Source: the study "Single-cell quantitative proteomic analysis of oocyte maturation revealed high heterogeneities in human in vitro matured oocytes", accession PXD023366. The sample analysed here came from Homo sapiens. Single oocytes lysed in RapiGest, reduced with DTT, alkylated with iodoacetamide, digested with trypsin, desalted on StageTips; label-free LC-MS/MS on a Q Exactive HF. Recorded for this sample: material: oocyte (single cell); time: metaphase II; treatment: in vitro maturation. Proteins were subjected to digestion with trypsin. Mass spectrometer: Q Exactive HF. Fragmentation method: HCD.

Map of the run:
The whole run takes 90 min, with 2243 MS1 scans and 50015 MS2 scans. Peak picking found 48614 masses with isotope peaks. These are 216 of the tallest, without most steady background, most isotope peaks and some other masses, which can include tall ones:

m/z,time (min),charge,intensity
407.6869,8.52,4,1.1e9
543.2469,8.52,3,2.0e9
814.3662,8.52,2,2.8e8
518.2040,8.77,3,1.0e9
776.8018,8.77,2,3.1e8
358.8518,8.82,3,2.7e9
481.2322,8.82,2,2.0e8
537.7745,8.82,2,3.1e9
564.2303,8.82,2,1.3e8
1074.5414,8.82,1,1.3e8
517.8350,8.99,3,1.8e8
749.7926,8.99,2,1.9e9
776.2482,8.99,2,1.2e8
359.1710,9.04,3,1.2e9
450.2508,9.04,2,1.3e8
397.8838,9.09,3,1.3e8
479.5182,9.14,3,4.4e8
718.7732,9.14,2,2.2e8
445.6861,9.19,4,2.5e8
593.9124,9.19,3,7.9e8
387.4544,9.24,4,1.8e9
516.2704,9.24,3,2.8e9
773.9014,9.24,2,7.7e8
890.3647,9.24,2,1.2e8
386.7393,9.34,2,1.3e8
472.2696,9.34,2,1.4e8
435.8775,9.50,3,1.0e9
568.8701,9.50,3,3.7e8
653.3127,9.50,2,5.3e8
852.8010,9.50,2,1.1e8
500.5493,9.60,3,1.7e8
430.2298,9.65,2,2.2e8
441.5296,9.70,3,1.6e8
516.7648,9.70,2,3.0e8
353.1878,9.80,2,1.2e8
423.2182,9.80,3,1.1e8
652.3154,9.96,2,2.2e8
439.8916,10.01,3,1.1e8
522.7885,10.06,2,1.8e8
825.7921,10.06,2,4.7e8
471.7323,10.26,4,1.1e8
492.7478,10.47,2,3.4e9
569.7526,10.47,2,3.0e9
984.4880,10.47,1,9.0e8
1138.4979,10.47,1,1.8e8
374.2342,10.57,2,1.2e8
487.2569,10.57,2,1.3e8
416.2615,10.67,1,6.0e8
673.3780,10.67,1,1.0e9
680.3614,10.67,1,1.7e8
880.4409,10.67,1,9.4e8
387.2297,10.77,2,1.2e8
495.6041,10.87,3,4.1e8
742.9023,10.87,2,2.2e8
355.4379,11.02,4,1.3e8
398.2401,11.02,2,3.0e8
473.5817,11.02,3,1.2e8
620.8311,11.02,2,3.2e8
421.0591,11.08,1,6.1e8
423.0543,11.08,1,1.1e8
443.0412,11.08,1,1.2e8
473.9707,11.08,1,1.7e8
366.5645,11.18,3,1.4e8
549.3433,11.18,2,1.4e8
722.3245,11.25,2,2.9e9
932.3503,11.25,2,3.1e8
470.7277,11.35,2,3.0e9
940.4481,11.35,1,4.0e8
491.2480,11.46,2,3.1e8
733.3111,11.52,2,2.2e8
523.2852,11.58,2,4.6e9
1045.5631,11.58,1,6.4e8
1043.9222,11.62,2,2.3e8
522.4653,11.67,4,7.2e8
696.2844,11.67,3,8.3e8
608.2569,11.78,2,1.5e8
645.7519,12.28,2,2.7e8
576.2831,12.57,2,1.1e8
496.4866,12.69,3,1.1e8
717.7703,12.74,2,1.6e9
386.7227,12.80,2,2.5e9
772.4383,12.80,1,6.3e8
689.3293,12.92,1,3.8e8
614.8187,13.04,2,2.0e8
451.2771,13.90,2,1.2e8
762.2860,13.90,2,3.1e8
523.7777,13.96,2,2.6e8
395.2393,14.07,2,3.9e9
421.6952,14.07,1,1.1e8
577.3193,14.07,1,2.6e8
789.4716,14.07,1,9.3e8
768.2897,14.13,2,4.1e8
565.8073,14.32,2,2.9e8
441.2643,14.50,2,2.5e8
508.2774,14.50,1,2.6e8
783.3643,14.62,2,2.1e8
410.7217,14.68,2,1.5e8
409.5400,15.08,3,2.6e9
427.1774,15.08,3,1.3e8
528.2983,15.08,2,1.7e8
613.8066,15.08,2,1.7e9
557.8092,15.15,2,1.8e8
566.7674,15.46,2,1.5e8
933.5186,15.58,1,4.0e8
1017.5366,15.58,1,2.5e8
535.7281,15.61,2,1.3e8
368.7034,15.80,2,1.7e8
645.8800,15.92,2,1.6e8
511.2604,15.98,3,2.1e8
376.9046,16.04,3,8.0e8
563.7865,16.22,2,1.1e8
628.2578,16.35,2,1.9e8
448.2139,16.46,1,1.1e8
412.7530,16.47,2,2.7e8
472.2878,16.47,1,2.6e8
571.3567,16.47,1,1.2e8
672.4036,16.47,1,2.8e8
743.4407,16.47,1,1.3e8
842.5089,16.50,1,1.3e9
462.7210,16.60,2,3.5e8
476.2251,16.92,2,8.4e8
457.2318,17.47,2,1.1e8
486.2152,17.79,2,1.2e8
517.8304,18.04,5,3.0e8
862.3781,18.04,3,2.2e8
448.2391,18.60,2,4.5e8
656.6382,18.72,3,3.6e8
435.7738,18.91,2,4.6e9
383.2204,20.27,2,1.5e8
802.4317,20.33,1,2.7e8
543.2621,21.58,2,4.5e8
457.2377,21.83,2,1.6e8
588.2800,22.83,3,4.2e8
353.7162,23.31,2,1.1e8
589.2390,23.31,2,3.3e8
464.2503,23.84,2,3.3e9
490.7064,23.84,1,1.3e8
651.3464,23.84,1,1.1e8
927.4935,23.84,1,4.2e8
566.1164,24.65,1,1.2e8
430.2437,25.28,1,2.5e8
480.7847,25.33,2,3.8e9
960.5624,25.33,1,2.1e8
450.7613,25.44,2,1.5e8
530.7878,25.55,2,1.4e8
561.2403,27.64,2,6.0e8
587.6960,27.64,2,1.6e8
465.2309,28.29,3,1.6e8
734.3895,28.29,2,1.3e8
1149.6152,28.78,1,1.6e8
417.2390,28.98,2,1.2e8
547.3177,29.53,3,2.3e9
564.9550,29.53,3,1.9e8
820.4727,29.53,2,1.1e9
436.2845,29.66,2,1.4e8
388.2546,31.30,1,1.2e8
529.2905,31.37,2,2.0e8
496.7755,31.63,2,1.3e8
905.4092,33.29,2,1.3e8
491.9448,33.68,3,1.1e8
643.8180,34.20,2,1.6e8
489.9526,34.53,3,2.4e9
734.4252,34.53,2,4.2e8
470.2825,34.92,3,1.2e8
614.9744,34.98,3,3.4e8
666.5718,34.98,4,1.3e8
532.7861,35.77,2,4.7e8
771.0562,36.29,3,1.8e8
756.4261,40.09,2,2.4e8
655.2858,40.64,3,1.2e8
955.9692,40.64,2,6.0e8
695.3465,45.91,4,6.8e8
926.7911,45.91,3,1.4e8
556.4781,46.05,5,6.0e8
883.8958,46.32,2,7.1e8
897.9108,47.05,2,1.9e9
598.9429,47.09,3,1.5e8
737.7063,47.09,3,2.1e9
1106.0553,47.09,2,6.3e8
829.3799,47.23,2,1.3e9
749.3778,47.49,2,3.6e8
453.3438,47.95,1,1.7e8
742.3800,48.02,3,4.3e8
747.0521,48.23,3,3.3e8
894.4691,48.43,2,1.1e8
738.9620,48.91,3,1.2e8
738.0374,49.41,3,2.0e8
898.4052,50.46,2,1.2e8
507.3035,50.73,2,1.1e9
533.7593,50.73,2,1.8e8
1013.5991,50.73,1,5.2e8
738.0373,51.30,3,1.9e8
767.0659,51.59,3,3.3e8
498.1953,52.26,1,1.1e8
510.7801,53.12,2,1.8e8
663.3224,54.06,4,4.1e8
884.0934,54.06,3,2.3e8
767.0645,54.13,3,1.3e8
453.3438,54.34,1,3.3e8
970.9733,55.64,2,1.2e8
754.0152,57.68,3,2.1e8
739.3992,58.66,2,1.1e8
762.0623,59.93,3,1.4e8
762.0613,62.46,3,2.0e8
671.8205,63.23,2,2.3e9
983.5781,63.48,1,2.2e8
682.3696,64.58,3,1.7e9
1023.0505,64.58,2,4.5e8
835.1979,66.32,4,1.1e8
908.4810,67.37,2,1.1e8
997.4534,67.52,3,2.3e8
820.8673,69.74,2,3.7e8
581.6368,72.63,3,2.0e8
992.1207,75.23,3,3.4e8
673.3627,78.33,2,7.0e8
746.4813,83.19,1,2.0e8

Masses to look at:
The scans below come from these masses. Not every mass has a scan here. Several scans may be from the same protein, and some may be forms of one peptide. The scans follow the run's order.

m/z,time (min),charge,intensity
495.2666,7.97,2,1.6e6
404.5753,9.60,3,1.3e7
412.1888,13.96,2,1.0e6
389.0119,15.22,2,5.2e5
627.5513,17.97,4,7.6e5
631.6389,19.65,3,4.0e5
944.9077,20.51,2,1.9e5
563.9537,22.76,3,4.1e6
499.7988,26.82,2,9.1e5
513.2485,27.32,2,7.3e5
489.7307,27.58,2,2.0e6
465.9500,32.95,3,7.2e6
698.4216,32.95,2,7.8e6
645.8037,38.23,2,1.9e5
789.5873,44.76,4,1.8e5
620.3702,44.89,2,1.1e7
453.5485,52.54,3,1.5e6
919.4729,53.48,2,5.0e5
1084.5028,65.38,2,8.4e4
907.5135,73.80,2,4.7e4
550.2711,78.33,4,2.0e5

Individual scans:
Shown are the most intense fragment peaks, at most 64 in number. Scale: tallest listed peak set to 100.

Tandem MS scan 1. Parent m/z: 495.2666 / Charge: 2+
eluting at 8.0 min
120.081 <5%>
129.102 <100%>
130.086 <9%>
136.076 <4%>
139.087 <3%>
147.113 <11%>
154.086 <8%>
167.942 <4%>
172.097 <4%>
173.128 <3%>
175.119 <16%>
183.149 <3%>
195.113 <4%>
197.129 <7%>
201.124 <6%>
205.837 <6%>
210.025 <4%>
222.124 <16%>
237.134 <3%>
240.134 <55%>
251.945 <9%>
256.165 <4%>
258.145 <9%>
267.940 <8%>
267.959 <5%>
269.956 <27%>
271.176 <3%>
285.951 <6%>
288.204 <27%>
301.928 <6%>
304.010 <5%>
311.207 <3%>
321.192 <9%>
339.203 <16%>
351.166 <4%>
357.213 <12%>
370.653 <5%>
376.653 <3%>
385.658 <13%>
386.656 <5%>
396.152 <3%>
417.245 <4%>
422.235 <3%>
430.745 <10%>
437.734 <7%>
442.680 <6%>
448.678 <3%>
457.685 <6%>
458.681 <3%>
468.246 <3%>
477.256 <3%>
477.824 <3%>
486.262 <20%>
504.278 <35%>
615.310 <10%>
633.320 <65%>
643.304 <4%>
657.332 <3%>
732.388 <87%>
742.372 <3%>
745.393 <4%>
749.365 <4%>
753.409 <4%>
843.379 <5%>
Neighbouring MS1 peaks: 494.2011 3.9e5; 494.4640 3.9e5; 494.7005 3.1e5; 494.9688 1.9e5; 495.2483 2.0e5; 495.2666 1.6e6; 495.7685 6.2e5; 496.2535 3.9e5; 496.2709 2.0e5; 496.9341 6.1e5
Peaks accounted for: 175.119 (y1), 240.134 (b2-18), 258.145 (b2), 271.176 (y2-17), 288.204 (y2), 339.203 (b3-18), 357.213 (b3), 417.245 (y3), 422.235 (y7-17^2+), 430.745 (y7^2+), 468.246 (b4-18), 504.278 (y4), 615.310 (y5-18), 633.320 (y5), 732.388 (y6)
Sequence: EKVESELR - confident

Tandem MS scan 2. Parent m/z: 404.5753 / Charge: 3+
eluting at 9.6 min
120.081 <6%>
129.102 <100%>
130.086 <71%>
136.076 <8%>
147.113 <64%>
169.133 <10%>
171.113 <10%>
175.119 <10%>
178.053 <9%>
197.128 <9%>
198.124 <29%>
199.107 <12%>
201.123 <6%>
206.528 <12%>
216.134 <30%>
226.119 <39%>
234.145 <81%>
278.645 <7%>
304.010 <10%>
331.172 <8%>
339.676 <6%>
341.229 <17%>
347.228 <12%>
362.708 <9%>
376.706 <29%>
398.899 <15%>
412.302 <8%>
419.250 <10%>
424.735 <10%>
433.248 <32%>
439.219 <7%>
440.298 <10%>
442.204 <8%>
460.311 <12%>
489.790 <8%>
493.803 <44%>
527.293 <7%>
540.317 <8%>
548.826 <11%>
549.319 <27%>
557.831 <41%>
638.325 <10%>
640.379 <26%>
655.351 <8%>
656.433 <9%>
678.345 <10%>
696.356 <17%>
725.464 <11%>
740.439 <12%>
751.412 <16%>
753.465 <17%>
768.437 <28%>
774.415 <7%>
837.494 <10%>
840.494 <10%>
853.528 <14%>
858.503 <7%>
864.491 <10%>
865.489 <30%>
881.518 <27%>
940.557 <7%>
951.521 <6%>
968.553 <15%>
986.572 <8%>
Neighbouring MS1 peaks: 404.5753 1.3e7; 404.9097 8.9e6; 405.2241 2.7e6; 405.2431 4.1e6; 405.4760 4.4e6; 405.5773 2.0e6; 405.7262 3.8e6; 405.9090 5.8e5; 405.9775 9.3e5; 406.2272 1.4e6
Peaks accounted for: 129.102 (y1-18), 130.086 (y1-17), 147.113 (y1), 169.133 (internal PV-28), 197.128 (internal PV), 198.124 (a2), 201.123 (internal LS), 216.134 (y2-18), 226.119 (b2), 234.145 (y2), 278.645 (b5^2+), 331.172 (internal SSR), 347.228 (y3), 376.706 (b7^2+), 398.899 (p-17^3+), 424.735 (b8-17^2+), 433.248 (b8^2+), 460.311 (y4), 489.790 (b9^2+), 493.803 (y9^2+), 548.826 (y10-18^2+), 549.319 (y10-17^2+), 557.831 (y10^2+), 656.433 (y6), 837.494 (a8), 865.489 (b8)
Sequence: PQSSRPVLLSK - confident

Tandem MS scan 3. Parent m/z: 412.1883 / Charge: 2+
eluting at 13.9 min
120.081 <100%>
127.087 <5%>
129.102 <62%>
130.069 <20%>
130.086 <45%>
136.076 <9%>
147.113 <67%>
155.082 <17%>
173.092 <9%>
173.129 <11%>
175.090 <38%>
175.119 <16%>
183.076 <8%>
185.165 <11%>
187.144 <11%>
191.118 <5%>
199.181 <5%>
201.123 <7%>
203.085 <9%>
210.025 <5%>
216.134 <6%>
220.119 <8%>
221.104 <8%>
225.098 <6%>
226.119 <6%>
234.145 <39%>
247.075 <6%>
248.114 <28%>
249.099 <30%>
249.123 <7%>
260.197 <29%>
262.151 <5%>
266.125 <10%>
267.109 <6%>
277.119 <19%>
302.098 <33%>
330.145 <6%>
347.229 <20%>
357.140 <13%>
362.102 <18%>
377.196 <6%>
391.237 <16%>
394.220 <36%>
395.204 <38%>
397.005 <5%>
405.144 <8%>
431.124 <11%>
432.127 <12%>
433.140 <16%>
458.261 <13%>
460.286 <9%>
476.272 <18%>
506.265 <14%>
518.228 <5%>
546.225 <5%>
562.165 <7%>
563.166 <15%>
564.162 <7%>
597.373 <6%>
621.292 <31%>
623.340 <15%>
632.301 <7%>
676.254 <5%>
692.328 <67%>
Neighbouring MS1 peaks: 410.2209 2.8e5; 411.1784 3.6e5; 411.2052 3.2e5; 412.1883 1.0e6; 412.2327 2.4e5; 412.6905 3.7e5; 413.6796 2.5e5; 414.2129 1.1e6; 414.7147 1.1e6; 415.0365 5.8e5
Peaks accounted for: 129.102 (y1-18), 130.086 (y1-17), 147.113 (y1), 175.090 (a2), 203.085 (b2), 260.197 (y2), 302.098 (internal ADD), 362.102 (internal DDM), 391.237 (y3), 405.144 (a4), 433.140 (b4), 506.265 (y4), 621.292 (y5), 692.328 (y6)
Sequence: MADDMLK - confident

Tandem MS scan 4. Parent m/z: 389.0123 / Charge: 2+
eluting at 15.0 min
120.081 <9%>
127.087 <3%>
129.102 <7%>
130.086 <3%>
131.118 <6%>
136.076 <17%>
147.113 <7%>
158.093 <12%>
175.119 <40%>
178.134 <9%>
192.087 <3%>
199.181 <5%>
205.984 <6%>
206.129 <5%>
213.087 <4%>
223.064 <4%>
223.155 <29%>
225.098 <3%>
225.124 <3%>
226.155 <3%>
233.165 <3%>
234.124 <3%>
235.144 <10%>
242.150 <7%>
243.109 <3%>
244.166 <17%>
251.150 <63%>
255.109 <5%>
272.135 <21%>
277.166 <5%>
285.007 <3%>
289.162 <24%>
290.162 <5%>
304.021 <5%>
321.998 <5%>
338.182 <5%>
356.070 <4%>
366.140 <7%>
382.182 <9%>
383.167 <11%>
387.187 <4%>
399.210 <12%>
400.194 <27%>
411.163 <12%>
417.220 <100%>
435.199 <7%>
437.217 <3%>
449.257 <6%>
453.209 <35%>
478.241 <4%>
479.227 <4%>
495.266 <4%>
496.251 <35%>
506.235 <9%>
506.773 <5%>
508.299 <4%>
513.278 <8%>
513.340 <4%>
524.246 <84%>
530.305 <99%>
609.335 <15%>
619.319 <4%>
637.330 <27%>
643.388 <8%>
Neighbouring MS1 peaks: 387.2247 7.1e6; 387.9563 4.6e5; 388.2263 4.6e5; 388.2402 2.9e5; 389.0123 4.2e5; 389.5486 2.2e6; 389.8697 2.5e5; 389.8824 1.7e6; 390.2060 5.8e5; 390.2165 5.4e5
Peaks accounted for: no assignments
Sequence: unknown

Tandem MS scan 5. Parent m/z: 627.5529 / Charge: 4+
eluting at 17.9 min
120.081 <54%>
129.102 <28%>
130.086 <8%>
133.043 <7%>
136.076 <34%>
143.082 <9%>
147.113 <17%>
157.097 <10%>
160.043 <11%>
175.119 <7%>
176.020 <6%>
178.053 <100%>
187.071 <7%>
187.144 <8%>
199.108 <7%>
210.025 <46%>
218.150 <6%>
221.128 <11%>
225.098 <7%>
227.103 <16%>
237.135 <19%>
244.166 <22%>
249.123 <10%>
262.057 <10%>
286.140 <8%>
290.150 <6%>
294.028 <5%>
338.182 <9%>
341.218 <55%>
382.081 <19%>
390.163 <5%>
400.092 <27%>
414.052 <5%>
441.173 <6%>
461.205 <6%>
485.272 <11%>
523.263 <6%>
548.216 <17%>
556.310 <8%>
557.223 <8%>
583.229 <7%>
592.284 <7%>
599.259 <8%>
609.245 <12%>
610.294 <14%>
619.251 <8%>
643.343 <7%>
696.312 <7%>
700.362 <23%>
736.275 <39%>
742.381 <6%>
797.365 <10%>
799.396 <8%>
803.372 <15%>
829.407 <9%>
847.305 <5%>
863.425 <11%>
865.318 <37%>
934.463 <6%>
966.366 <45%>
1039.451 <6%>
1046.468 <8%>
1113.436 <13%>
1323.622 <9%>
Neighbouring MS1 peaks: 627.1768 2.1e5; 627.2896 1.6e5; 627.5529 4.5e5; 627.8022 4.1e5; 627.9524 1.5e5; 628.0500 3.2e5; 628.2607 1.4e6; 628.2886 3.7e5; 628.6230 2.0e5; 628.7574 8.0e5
Peaks accounted for: 129.102 (a2), 130.086 (y1-17), 133.043 (immonium C(cam)), 136.076 (immonium Y), 147.113 (y1), 157.097 (b2), 244.166 (y2), 286.140 (b3), 341.218 (y3), 390.163 (internal PEY), 461.205 (internal PEYA), 485.272 (y5), 556.310 (y6), 643.343 (y7), 700.362 (y8), 797.365 (y15-18^2+), 803.372 (y22^3+), 863.425 (y9), 934.463 (y10), 1323.622 (y13)
Sequence: VGEVC[Carbamidomethyl]HITC[Carbamidomethyl]KPEYAYGSAGSPPK - fairly confident

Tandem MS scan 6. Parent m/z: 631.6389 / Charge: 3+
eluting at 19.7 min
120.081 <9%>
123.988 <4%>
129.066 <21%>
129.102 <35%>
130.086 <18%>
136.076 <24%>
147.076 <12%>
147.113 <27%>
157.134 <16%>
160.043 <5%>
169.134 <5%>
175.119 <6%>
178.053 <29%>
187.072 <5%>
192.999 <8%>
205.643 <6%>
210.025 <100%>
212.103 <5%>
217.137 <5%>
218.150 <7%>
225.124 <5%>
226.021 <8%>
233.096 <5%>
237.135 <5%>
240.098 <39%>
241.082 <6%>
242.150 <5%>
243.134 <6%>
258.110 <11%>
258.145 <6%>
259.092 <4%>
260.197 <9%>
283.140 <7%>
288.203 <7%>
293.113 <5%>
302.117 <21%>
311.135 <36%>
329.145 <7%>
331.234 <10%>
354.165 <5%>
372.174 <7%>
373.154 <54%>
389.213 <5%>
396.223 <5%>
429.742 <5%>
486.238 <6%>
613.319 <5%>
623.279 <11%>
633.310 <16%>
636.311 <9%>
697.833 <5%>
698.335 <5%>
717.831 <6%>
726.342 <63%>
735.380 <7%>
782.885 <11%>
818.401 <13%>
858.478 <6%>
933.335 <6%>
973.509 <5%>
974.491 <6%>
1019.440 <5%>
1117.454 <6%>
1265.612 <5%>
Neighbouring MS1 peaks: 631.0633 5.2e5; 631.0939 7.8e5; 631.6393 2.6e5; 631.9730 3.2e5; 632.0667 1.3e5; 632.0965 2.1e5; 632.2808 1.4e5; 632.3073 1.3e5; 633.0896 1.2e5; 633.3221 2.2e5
Peaks accounted for: 129.102 (y1-18), 130.086 (y1-17), 136.076 (immonium Y), 147.113 (y1), 240.098 (b2-18), 241.082 (b2-17), 242.150 (internal AIG), 258.110 (b2), 258.145 (y2-17), 311.135 (b3-18), 329.145 (b3), 389.213 (y3), 429.742 (y7^2+), 633.310 (y10^2+), 697.833 (y11^2+), 698.335 (y11^2+ M+1), 717.831 (y12-17^2+), 726.342 (y12^2+), 782.885 (y13^2+), 818.401 (y14^2+), 858.478 (y7), 973.509 (y8), 1265.612 (y10)
Sequence: EQAIGEYEDLRAENQK - confident

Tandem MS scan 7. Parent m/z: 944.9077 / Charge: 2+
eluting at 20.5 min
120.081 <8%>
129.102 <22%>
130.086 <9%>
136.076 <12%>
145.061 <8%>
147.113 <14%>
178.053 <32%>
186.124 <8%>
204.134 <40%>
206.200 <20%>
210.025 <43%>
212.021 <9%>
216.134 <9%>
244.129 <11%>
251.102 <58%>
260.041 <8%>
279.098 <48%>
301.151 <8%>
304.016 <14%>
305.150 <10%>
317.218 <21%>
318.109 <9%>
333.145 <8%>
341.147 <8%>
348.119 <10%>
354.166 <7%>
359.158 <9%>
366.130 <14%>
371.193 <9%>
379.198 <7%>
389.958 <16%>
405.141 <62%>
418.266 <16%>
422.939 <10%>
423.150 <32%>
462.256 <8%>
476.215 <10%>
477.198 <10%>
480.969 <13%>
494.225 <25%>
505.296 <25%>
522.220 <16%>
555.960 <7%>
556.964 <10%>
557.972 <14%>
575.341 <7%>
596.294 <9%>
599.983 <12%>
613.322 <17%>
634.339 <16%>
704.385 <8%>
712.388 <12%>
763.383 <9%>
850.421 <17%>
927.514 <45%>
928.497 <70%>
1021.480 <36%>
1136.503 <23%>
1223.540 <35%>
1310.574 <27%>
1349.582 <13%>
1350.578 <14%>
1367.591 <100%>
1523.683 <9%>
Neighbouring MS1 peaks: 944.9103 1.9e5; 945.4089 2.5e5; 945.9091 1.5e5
Peaks accounted for: 129.102 (y1-18), 130.086 (y1-17), 136.076 (immonium Y), 145.061 (internal SG), 147.113 (y1), 186.124 (y2-18), 204.134 (y2), 244.129 (internal SGV), 251.102 (a2), 279.098 (b2), 301.151 (internal SGVG), 317.218 (y3), 348.119 (b3-18), 366.130 (b3), 405.141 (b4-18), 418.266 (y4), 423.150 (b4), 494.225 (a5), 505.296 (y5), 522.220 (b5), 634.339 (y6), 763.383 (y7), 850.421 (y8), 1021.480 (y10), 1136.503 (y11), 1223.540 (y12), 1310.574 (y13), 1349.582 (y14-18), 1350.578 (y14-17), 1367.591 (y14), 1523.683 (y16)
Sequence: DYSGVGSSDGNSEESTLGK - confident

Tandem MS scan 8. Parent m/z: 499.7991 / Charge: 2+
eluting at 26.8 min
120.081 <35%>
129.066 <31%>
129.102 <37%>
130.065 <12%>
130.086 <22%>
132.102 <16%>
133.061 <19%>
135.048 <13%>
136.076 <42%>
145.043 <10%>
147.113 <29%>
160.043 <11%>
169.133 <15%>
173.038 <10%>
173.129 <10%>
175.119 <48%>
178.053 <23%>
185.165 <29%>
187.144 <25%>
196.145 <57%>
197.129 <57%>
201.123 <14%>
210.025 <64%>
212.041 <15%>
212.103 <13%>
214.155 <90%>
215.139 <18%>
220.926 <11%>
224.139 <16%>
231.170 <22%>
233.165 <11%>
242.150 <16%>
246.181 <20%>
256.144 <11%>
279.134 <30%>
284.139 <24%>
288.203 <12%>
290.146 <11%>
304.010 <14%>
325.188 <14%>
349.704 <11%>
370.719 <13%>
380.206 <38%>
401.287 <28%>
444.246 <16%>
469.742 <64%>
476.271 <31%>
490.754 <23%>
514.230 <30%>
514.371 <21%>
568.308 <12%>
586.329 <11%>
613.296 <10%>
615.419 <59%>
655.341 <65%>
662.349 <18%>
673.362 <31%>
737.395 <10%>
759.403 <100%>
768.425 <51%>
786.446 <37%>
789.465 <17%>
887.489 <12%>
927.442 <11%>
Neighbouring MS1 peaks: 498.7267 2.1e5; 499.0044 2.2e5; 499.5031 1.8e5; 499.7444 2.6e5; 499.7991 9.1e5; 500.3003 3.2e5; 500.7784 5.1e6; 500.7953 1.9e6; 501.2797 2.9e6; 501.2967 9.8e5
Peaks accounted for: 132.102 (y1), 173.129 (a2), 201.123 (b2), 231.170 (y2), 444.246 (b4), 655.341 (b6), 768.425 (b7)
Sequence: LSKDPNIVI - leaning

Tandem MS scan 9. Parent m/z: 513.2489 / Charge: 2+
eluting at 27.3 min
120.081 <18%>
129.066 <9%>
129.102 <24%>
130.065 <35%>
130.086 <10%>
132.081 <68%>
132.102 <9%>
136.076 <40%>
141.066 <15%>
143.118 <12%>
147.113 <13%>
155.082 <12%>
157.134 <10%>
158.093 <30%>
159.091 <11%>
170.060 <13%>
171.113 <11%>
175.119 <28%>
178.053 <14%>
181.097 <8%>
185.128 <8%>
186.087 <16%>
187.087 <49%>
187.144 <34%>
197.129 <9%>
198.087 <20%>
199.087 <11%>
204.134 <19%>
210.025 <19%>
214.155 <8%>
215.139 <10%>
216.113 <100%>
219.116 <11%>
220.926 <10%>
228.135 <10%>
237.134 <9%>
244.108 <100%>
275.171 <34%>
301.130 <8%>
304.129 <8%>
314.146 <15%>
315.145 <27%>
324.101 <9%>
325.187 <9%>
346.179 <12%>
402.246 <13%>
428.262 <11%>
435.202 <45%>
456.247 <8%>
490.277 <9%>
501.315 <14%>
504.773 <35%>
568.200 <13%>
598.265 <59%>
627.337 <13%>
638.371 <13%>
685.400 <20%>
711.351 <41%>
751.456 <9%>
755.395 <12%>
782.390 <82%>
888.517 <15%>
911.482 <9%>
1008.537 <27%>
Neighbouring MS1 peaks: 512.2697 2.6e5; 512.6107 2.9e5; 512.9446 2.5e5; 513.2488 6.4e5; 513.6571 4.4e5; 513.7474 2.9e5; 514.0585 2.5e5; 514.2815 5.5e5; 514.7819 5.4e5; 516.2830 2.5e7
Peaks accounted for: 129.066 (internal AG), 129.102 (y1-18), 130.086 (y1-17), 136.076 (immonium Y), 147.113 (y1), 157.134 (internal AL-28), 159.091 (immonium W), 185.128 (internal AL), 204.134 (y2), 216.113 (a2), 244.108 (b2), 275.171 (y3), 315.145 (b3), 324.101 (internal YC[Carbamidomethyl]), 435.202 (y4), 598.265 (y5), 711.351 (y6), 782.390 (y7)
Sequence: GWALYC[Carbamidomethyl]AGK - confident

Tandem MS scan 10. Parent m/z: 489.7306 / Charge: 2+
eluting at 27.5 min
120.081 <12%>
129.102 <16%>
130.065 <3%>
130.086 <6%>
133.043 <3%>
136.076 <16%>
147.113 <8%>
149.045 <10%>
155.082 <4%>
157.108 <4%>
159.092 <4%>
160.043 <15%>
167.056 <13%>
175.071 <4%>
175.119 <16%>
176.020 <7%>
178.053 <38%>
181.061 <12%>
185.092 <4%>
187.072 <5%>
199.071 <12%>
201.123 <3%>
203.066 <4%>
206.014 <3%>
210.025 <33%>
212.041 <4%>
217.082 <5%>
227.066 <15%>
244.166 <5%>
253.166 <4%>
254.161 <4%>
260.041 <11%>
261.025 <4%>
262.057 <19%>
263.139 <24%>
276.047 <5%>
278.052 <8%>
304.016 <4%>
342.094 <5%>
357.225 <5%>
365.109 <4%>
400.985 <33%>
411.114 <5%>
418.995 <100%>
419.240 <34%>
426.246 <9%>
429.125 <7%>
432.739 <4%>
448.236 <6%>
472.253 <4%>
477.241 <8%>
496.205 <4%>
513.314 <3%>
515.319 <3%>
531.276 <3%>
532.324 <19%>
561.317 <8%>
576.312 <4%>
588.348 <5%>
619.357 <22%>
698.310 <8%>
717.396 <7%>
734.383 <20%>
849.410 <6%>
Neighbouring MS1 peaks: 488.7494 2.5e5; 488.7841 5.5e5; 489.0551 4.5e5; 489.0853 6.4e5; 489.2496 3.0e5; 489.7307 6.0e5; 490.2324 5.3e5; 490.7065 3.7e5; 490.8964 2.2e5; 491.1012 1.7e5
Peaks accounted for: 129.102 (y1-18), 130.086 (y1-17), 147.113 (y1), 217.082 (a2), 227.066 (b2-18), 244.166 (y2), 734.383 (y6), 849.410 (y7)
Sequence: EDQKM[Oxidation]SPK - leaning

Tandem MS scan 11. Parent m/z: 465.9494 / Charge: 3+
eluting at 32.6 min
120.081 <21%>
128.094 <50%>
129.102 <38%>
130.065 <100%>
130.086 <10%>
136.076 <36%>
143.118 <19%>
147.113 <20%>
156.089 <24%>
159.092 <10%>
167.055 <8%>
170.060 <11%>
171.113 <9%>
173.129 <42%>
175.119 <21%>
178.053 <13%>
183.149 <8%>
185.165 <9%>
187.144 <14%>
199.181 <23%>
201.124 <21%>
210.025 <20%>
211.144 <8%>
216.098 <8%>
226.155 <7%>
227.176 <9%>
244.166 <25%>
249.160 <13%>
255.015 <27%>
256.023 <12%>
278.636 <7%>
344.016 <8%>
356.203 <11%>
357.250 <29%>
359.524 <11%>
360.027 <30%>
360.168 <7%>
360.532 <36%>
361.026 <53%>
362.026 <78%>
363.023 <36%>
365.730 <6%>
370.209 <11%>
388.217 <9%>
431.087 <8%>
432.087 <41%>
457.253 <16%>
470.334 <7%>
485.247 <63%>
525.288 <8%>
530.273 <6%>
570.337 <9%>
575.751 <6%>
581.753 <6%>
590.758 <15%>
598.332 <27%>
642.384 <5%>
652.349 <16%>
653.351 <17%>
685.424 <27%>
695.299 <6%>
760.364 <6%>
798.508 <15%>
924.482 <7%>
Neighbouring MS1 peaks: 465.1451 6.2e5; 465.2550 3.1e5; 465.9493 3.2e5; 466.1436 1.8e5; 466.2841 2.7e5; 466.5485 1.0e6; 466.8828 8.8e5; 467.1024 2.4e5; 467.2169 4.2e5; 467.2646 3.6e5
Peaks accounted for: 129.102 (y1-18), 130.086 (y1-17), 147.113 (y1), 356.203 (b3), 357.250 (y3), 457.253 (a4), 470.334 (y4), 485.247 (b4), 570.337 (a5), 598.332 (b5), 685.424 (y6), 798.508 (y7)
Sequence: RAQEILSQLPIK - confident

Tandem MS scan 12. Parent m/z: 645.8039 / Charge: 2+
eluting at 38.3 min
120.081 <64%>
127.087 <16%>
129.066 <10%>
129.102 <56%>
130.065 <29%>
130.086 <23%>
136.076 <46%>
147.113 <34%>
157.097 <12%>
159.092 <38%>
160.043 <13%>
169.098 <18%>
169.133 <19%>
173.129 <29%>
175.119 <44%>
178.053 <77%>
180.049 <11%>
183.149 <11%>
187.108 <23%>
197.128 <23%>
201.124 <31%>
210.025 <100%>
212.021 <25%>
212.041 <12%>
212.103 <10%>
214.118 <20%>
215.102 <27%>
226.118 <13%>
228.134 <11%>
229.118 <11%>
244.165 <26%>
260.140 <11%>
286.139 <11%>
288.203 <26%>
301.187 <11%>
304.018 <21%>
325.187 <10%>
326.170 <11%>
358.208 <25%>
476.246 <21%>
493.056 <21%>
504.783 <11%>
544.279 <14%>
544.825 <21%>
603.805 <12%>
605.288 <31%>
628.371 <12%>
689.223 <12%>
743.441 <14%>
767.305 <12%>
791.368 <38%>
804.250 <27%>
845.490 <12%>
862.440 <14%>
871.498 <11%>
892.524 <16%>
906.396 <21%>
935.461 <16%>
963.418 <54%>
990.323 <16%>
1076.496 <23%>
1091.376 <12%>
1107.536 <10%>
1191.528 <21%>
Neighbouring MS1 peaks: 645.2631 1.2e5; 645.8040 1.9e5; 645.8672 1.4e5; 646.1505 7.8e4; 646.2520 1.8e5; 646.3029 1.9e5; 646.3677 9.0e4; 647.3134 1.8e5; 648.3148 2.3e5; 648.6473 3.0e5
Peaks accounted for: 159.092 (immonium W), 175.119 (y1), 187.108 (a2), 215.102 (b2), 286.139 (internal DLG), 476.246 (y4), 605.288 (y5), 791.368 (y6), 906.396 (y7), 963.418 (y8), 1076.496 (y9), 1191.528 (y10)
Sequence: VDLGDWEATER - confident

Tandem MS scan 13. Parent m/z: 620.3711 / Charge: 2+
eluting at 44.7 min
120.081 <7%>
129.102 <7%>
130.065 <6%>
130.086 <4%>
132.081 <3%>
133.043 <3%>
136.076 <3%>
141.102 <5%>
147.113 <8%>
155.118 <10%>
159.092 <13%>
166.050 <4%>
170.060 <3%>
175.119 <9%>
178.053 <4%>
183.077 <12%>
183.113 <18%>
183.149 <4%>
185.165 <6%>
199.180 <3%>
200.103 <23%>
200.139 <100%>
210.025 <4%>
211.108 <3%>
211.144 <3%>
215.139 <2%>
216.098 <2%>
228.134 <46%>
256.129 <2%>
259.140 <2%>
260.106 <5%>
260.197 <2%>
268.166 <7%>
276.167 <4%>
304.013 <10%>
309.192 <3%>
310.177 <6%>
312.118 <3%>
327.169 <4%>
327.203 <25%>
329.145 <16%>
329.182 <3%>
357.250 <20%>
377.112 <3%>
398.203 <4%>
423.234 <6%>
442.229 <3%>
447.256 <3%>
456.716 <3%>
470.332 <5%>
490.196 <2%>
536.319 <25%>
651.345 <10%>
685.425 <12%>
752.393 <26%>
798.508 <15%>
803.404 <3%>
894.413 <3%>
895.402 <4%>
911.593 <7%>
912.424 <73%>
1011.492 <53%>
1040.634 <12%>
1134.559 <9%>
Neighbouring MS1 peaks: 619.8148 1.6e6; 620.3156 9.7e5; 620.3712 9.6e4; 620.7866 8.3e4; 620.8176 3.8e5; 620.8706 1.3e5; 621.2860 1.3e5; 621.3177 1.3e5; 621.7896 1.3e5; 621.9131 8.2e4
Compared with scan 11, the neutral mass is about 156.10 Da lighter. Shared peaks include that scan's y1, y3, y4, y6 and y7. Shifted by that mass: that scan's b3 to 200.103 (b2 here), b4 to 329.145 (b3 here), b5 to 442.229 (b4 here).
Peaks accounted for: 129.102 (y1-18), 130.086 (y1-17), 147.113 (y1), 183.077 (b2-17), 200.103 (b2), 260.197 (y2), 312.118 (b3-17), 329.145 (b3), 329.182 (internal LSQ), 357.250 (y3), 442.229 (b4), 470.332 (y4), 685.425 (y6), 752.393 (b7-18), 798.508 (y7), 911.593 (y8), 1040.634 (y9)
Sequence: AQEILSQLPIK - confident

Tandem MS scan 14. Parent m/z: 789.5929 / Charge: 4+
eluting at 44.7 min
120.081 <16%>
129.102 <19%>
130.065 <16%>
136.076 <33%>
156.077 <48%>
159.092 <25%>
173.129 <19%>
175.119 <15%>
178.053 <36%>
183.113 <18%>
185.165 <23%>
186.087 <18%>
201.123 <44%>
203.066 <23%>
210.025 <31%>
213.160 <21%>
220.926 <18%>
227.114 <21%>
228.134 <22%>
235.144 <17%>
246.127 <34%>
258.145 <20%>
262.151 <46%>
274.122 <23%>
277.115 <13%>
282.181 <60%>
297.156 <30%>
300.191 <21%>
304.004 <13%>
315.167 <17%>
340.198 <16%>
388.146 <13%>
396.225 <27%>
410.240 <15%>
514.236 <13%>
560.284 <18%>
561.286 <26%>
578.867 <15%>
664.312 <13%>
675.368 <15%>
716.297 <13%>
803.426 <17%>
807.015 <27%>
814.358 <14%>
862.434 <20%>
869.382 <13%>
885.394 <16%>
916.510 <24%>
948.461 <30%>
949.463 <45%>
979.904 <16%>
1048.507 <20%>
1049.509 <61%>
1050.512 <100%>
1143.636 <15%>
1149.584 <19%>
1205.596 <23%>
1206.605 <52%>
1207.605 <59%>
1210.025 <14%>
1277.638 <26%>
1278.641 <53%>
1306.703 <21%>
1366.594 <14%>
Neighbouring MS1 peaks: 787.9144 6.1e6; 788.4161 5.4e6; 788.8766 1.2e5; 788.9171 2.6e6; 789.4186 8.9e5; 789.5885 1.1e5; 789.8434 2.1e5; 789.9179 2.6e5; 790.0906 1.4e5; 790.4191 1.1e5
Peaks accounted for: 136.076 (immonium Y), 159.092 (immonium W), 175.119 (y1), 203.066 (b2), 262.151 (y2), 388.146 (b4), 514.236 (y4), 716.297 (y12^2+), 807.015 (y21^3+), 814.358 (y6), 885.394 (y7), 979.904 (y17^2+), 1210.025 (y21^2+)
Sequence: DSGQYWPSIYHTMASPC[Carbamidomethyl]SAMAYHHDSR - fairly confident

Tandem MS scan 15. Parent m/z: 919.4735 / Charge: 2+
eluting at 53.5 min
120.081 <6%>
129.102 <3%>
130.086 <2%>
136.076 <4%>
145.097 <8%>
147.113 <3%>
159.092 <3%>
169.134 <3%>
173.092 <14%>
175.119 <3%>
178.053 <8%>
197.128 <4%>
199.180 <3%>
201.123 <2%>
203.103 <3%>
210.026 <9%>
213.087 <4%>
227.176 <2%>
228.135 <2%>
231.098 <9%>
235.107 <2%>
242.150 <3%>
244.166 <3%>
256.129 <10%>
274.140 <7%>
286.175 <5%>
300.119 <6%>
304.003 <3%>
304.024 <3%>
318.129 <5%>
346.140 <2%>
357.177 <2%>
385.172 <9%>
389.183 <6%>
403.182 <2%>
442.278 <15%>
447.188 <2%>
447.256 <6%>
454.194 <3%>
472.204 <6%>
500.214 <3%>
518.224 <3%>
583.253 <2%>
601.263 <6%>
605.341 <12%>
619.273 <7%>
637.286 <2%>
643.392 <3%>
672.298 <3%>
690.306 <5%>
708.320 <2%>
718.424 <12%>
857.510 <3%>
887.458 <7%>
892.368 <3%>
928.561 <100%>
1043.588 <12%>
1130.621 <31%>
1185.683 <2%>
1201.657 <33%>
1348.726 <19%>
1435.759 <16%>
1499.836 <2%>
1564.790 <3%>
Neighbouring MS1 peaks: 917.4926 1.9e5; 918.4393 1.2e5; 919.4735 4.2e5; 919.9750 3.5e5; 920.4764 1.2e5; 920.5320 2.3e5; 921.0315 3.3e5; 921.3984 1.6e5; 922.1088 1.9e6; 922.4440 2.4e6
Peaks accounted for: 120.081 (immonium F), 136.076 (immonium Y), 145.097 (a2), 169.134 (internal PV-28), 173.092 (b2), 197.128 (internal PV), 199.180 (internal IL-28), 203.103 (internal TE-28), 213.087 (internal DP), 227.176 (internal IL), 231.098 (internal TE), 235.107 (internal SF), 256.129 (b3-18), 274.140 (b3), 286.175 (y3), 300.119 (internal SDP), 318.129 (internal TES), 385.172 (b4-18), 403.182 (b4), 442.278 (y4), 472.204 (b5-18), 605.341 (y5), 619.273 (b6-18), 637.286 (b6), 643.392 (internal PILYR), 690.306 (b7-18), 708.320 (b7), 718.424 (y6), 892.368 (b9-18), 928.561 (y8), 1043.588 (y9), 1130.621 (y10), 1201.657 (y11), 1348.726 (y12), 1435.759 (y13), 1564.790 (y14)
Sequence: TATESFASDPILYRPVA - confident

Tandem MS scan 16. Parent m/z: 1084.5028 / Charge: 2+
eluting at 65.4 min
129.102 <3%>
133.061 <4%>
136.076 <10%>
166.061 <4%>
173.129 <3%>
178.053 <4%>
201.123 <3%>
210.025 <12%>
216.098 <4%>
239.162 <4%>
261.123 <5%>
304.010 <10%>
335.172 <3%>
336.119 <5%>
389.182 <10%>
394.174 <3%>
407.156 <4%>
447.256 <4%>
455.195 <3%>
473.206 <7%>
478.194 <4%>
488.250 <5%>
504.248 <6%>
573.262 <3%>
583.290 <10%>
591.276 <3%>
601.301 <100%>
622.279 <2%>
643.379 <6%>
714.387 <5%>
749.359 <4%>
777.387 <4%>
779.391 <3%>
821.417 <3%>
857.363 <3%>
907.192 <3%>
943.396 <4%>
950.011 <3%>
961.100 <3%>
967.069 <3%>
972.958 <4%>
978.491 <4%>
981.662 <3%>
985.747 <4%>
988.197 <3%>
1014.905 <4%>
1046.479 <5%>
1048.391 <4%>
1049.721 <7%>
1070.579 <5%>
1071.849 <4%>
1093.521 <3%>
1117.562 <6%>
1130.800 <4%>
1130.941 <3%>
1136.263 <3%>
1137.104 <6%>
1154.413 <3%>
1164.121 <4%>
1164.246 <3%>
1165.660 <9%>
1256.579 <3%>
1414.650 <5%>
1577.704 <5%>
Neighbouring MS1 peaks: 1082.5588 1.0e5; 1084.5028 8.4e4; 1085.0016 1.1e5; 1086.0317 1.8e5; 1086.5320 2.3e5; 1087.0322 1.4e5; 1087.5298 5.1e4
Peaks accounted for: 129.102 (y1-18), 136.076 (immonium Y), 336.119 (internal GYD), 389.182 (y3-18), 407.156 (internal AGYD), 455.195 (internal PPME), 478.194 (b5), 504.248 (y4), 573.262 (b6-18), 583.290 (y5-18), 591.276 (b6), 601.301 (y5), 714.387 (y6), 978.491 (y8), 1093.521 (y9), 1256.579 (y10), 1414.650 (y12), 1577.704 (y13)
Sequence: AAGYDLYSAYDYTIPPMEK - confident

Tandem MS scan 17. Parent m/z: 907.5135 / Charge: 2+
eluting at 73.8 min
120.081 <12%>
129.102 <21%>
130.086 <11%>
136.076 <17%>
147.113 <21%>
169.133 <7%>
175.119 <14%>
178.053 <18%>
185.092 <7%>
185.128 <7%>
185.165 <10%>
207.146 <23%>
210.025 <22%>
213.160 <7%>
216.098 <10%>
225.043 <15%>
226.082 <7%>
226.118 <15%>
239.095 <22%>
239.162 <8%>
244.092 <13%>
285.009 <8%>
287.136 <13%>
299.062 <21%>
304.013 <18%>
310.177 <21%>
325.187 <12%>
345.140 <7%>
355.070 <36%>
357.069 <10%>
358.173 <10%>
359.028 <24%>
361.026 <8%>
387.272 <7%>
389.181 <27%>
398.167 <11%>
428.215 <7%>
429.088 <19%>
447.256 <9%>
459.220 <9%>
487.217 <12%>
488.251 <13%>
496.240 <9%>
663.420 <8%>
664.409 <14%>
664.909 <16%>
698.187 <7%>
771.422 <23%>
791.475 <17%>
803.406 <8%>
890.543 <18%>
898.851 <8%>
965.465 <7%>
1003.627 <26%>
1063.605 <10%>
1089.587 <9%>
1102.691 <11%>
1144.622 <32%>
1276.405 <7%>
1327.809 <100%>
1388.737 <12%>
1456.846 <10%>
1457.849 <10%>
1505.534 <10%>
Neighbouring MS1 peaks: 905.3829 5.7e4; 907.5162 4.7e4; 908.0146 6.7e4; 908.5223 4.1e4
Peaks accounted for: 136.076 (immonium Y), 175.119 (y1), 216.098 (internal ASG), 287.136 (b4), 325.187 (internal PQV), 345.140 (internal SGAE), 358.173 (b5), 387.272 (y3), 459.220 (a6), 487.217 (b6), 663.420 (y5), 664.409 (y11^2+), 664.909 (y11^2+ M+1), 791.475 (y6), 890.543 (y7), 1003.627 (y8), 1102.691 (y9), 1327.809 (y11), 1456.846 (y12), 1457.849 (y12 M+1)
Sequence: AASGAEPQVLVQYLVLR - confident

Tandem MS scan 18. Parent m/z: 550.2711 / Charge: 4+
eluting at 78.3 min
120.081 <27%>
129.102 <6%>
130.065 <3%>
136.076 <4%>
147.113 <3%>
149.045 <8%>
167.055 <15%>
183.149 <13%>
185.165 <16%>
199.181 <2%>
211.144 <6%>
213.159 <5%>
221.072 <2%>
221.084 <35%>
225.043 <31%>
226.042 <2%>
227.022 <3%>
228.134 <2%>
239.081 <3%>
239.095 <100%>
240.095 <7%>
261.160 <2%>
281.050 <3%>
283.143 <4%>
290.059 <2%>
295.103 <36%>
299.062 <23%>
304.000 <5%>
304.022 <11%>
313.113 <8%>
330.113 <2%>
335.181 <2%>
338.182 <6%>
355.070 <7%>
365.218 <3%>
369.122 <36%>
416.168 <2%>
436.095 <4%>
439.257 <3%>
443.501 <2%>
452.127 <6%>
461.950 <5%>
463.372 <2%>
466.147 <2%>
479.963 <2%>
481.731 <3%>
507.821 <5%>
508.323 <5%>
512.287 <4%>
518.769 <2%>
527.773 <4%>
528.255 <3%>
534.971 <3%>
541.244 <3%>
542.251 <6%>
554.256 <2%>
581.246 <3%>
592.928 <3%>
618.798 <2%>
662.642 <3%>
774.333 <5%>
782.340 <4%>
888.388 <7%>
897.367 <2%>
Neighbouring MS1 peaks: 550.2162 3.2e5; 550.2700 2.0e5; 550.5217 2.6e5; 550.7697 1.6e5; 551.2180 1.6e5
Peaks accounted for: 136.076 (immonium Y), 185.165 (a2), 213.159 (b2), 338.182 (y2), 554.256 (y4), 774.333 (y14^2+), 782.340 (y7), 888.388 (y16^2+), 897.367 (y8)
Sequence: LVPLLDTGDIIIDGGNSEYR with a calcium ion in place of two protons (+37.947 Da); the site is not settled - tentative

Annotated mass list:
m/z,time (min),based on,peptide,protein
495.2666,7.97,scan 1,EKVESELR,YWHAQ
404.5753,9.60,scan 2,PQSSRPVLLSK,WDFY1
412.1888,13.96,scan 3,MADDMLK,GCAT
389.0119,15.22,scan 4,not assigned,-
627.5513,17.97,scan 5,VGEVC[Carbamidomethyl]HITC[Carbamidomethyl]KPEYAYGSAGSPPK,FKBP4
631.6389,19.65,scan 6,EQAIGEYEDLRAENQK,SHTN1
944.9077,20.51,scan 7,DYSGVGSSDGNSEESTLGK,ABHD10
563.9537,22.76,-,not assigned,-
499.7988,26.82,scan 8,LSKDPNIVI (uncertain),"PDIA3, if the peptide is right"
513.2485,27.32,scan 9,GWALYC[Carbamidomethyl]AGK,SPR
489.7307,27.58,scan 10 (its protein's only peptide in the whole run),EDQKM[Oxidation]SPK (uncertain),"TRPS1, if the peptide is right (rests on one peptide)"
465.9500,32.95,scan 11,RAQEILSQLPIK,GLRX
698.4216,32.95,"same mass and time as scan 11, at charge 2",RAQEILSQLPIK,GLRX
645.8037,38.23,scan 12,VDLGDWEATER,DCXR
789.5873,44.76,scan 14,DSGQYWPSIYHTMASPC[Carbamidomethyl]SAMAYHHDSR,WDFY1
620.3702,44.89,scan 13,AQEILSQLPIK,GLRX
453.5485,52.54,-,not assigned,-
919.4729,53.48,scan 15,TATESFASDPILYRPVA,PKM
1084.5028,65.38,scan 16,AAGYDLYSAYDYTIPPMEK,DUT
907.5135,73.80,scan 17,AASGAEPQVLVQYLVLR,PTRHD1
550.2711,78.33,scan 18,LVPLLDTGDIIIDGGNSEYR with a calcium ion in place of two protons (+37.947 Da) (unlocalised) (only a guess),"PGD, if the peptide is right"

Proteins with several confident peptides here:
- Scans 2 and 14: 2 peptides of WD repeat and FYVE domain-containing protein 1 (WDFY1, Q8IWB7). These scans cover residues 9-19 and 55-81 of its 410 residues.
- Scans 11 and 13: 2 peptides of Glutaredoxin-1 (GLRX, P35754). These scans cover residues 28-39 of its 106 residues.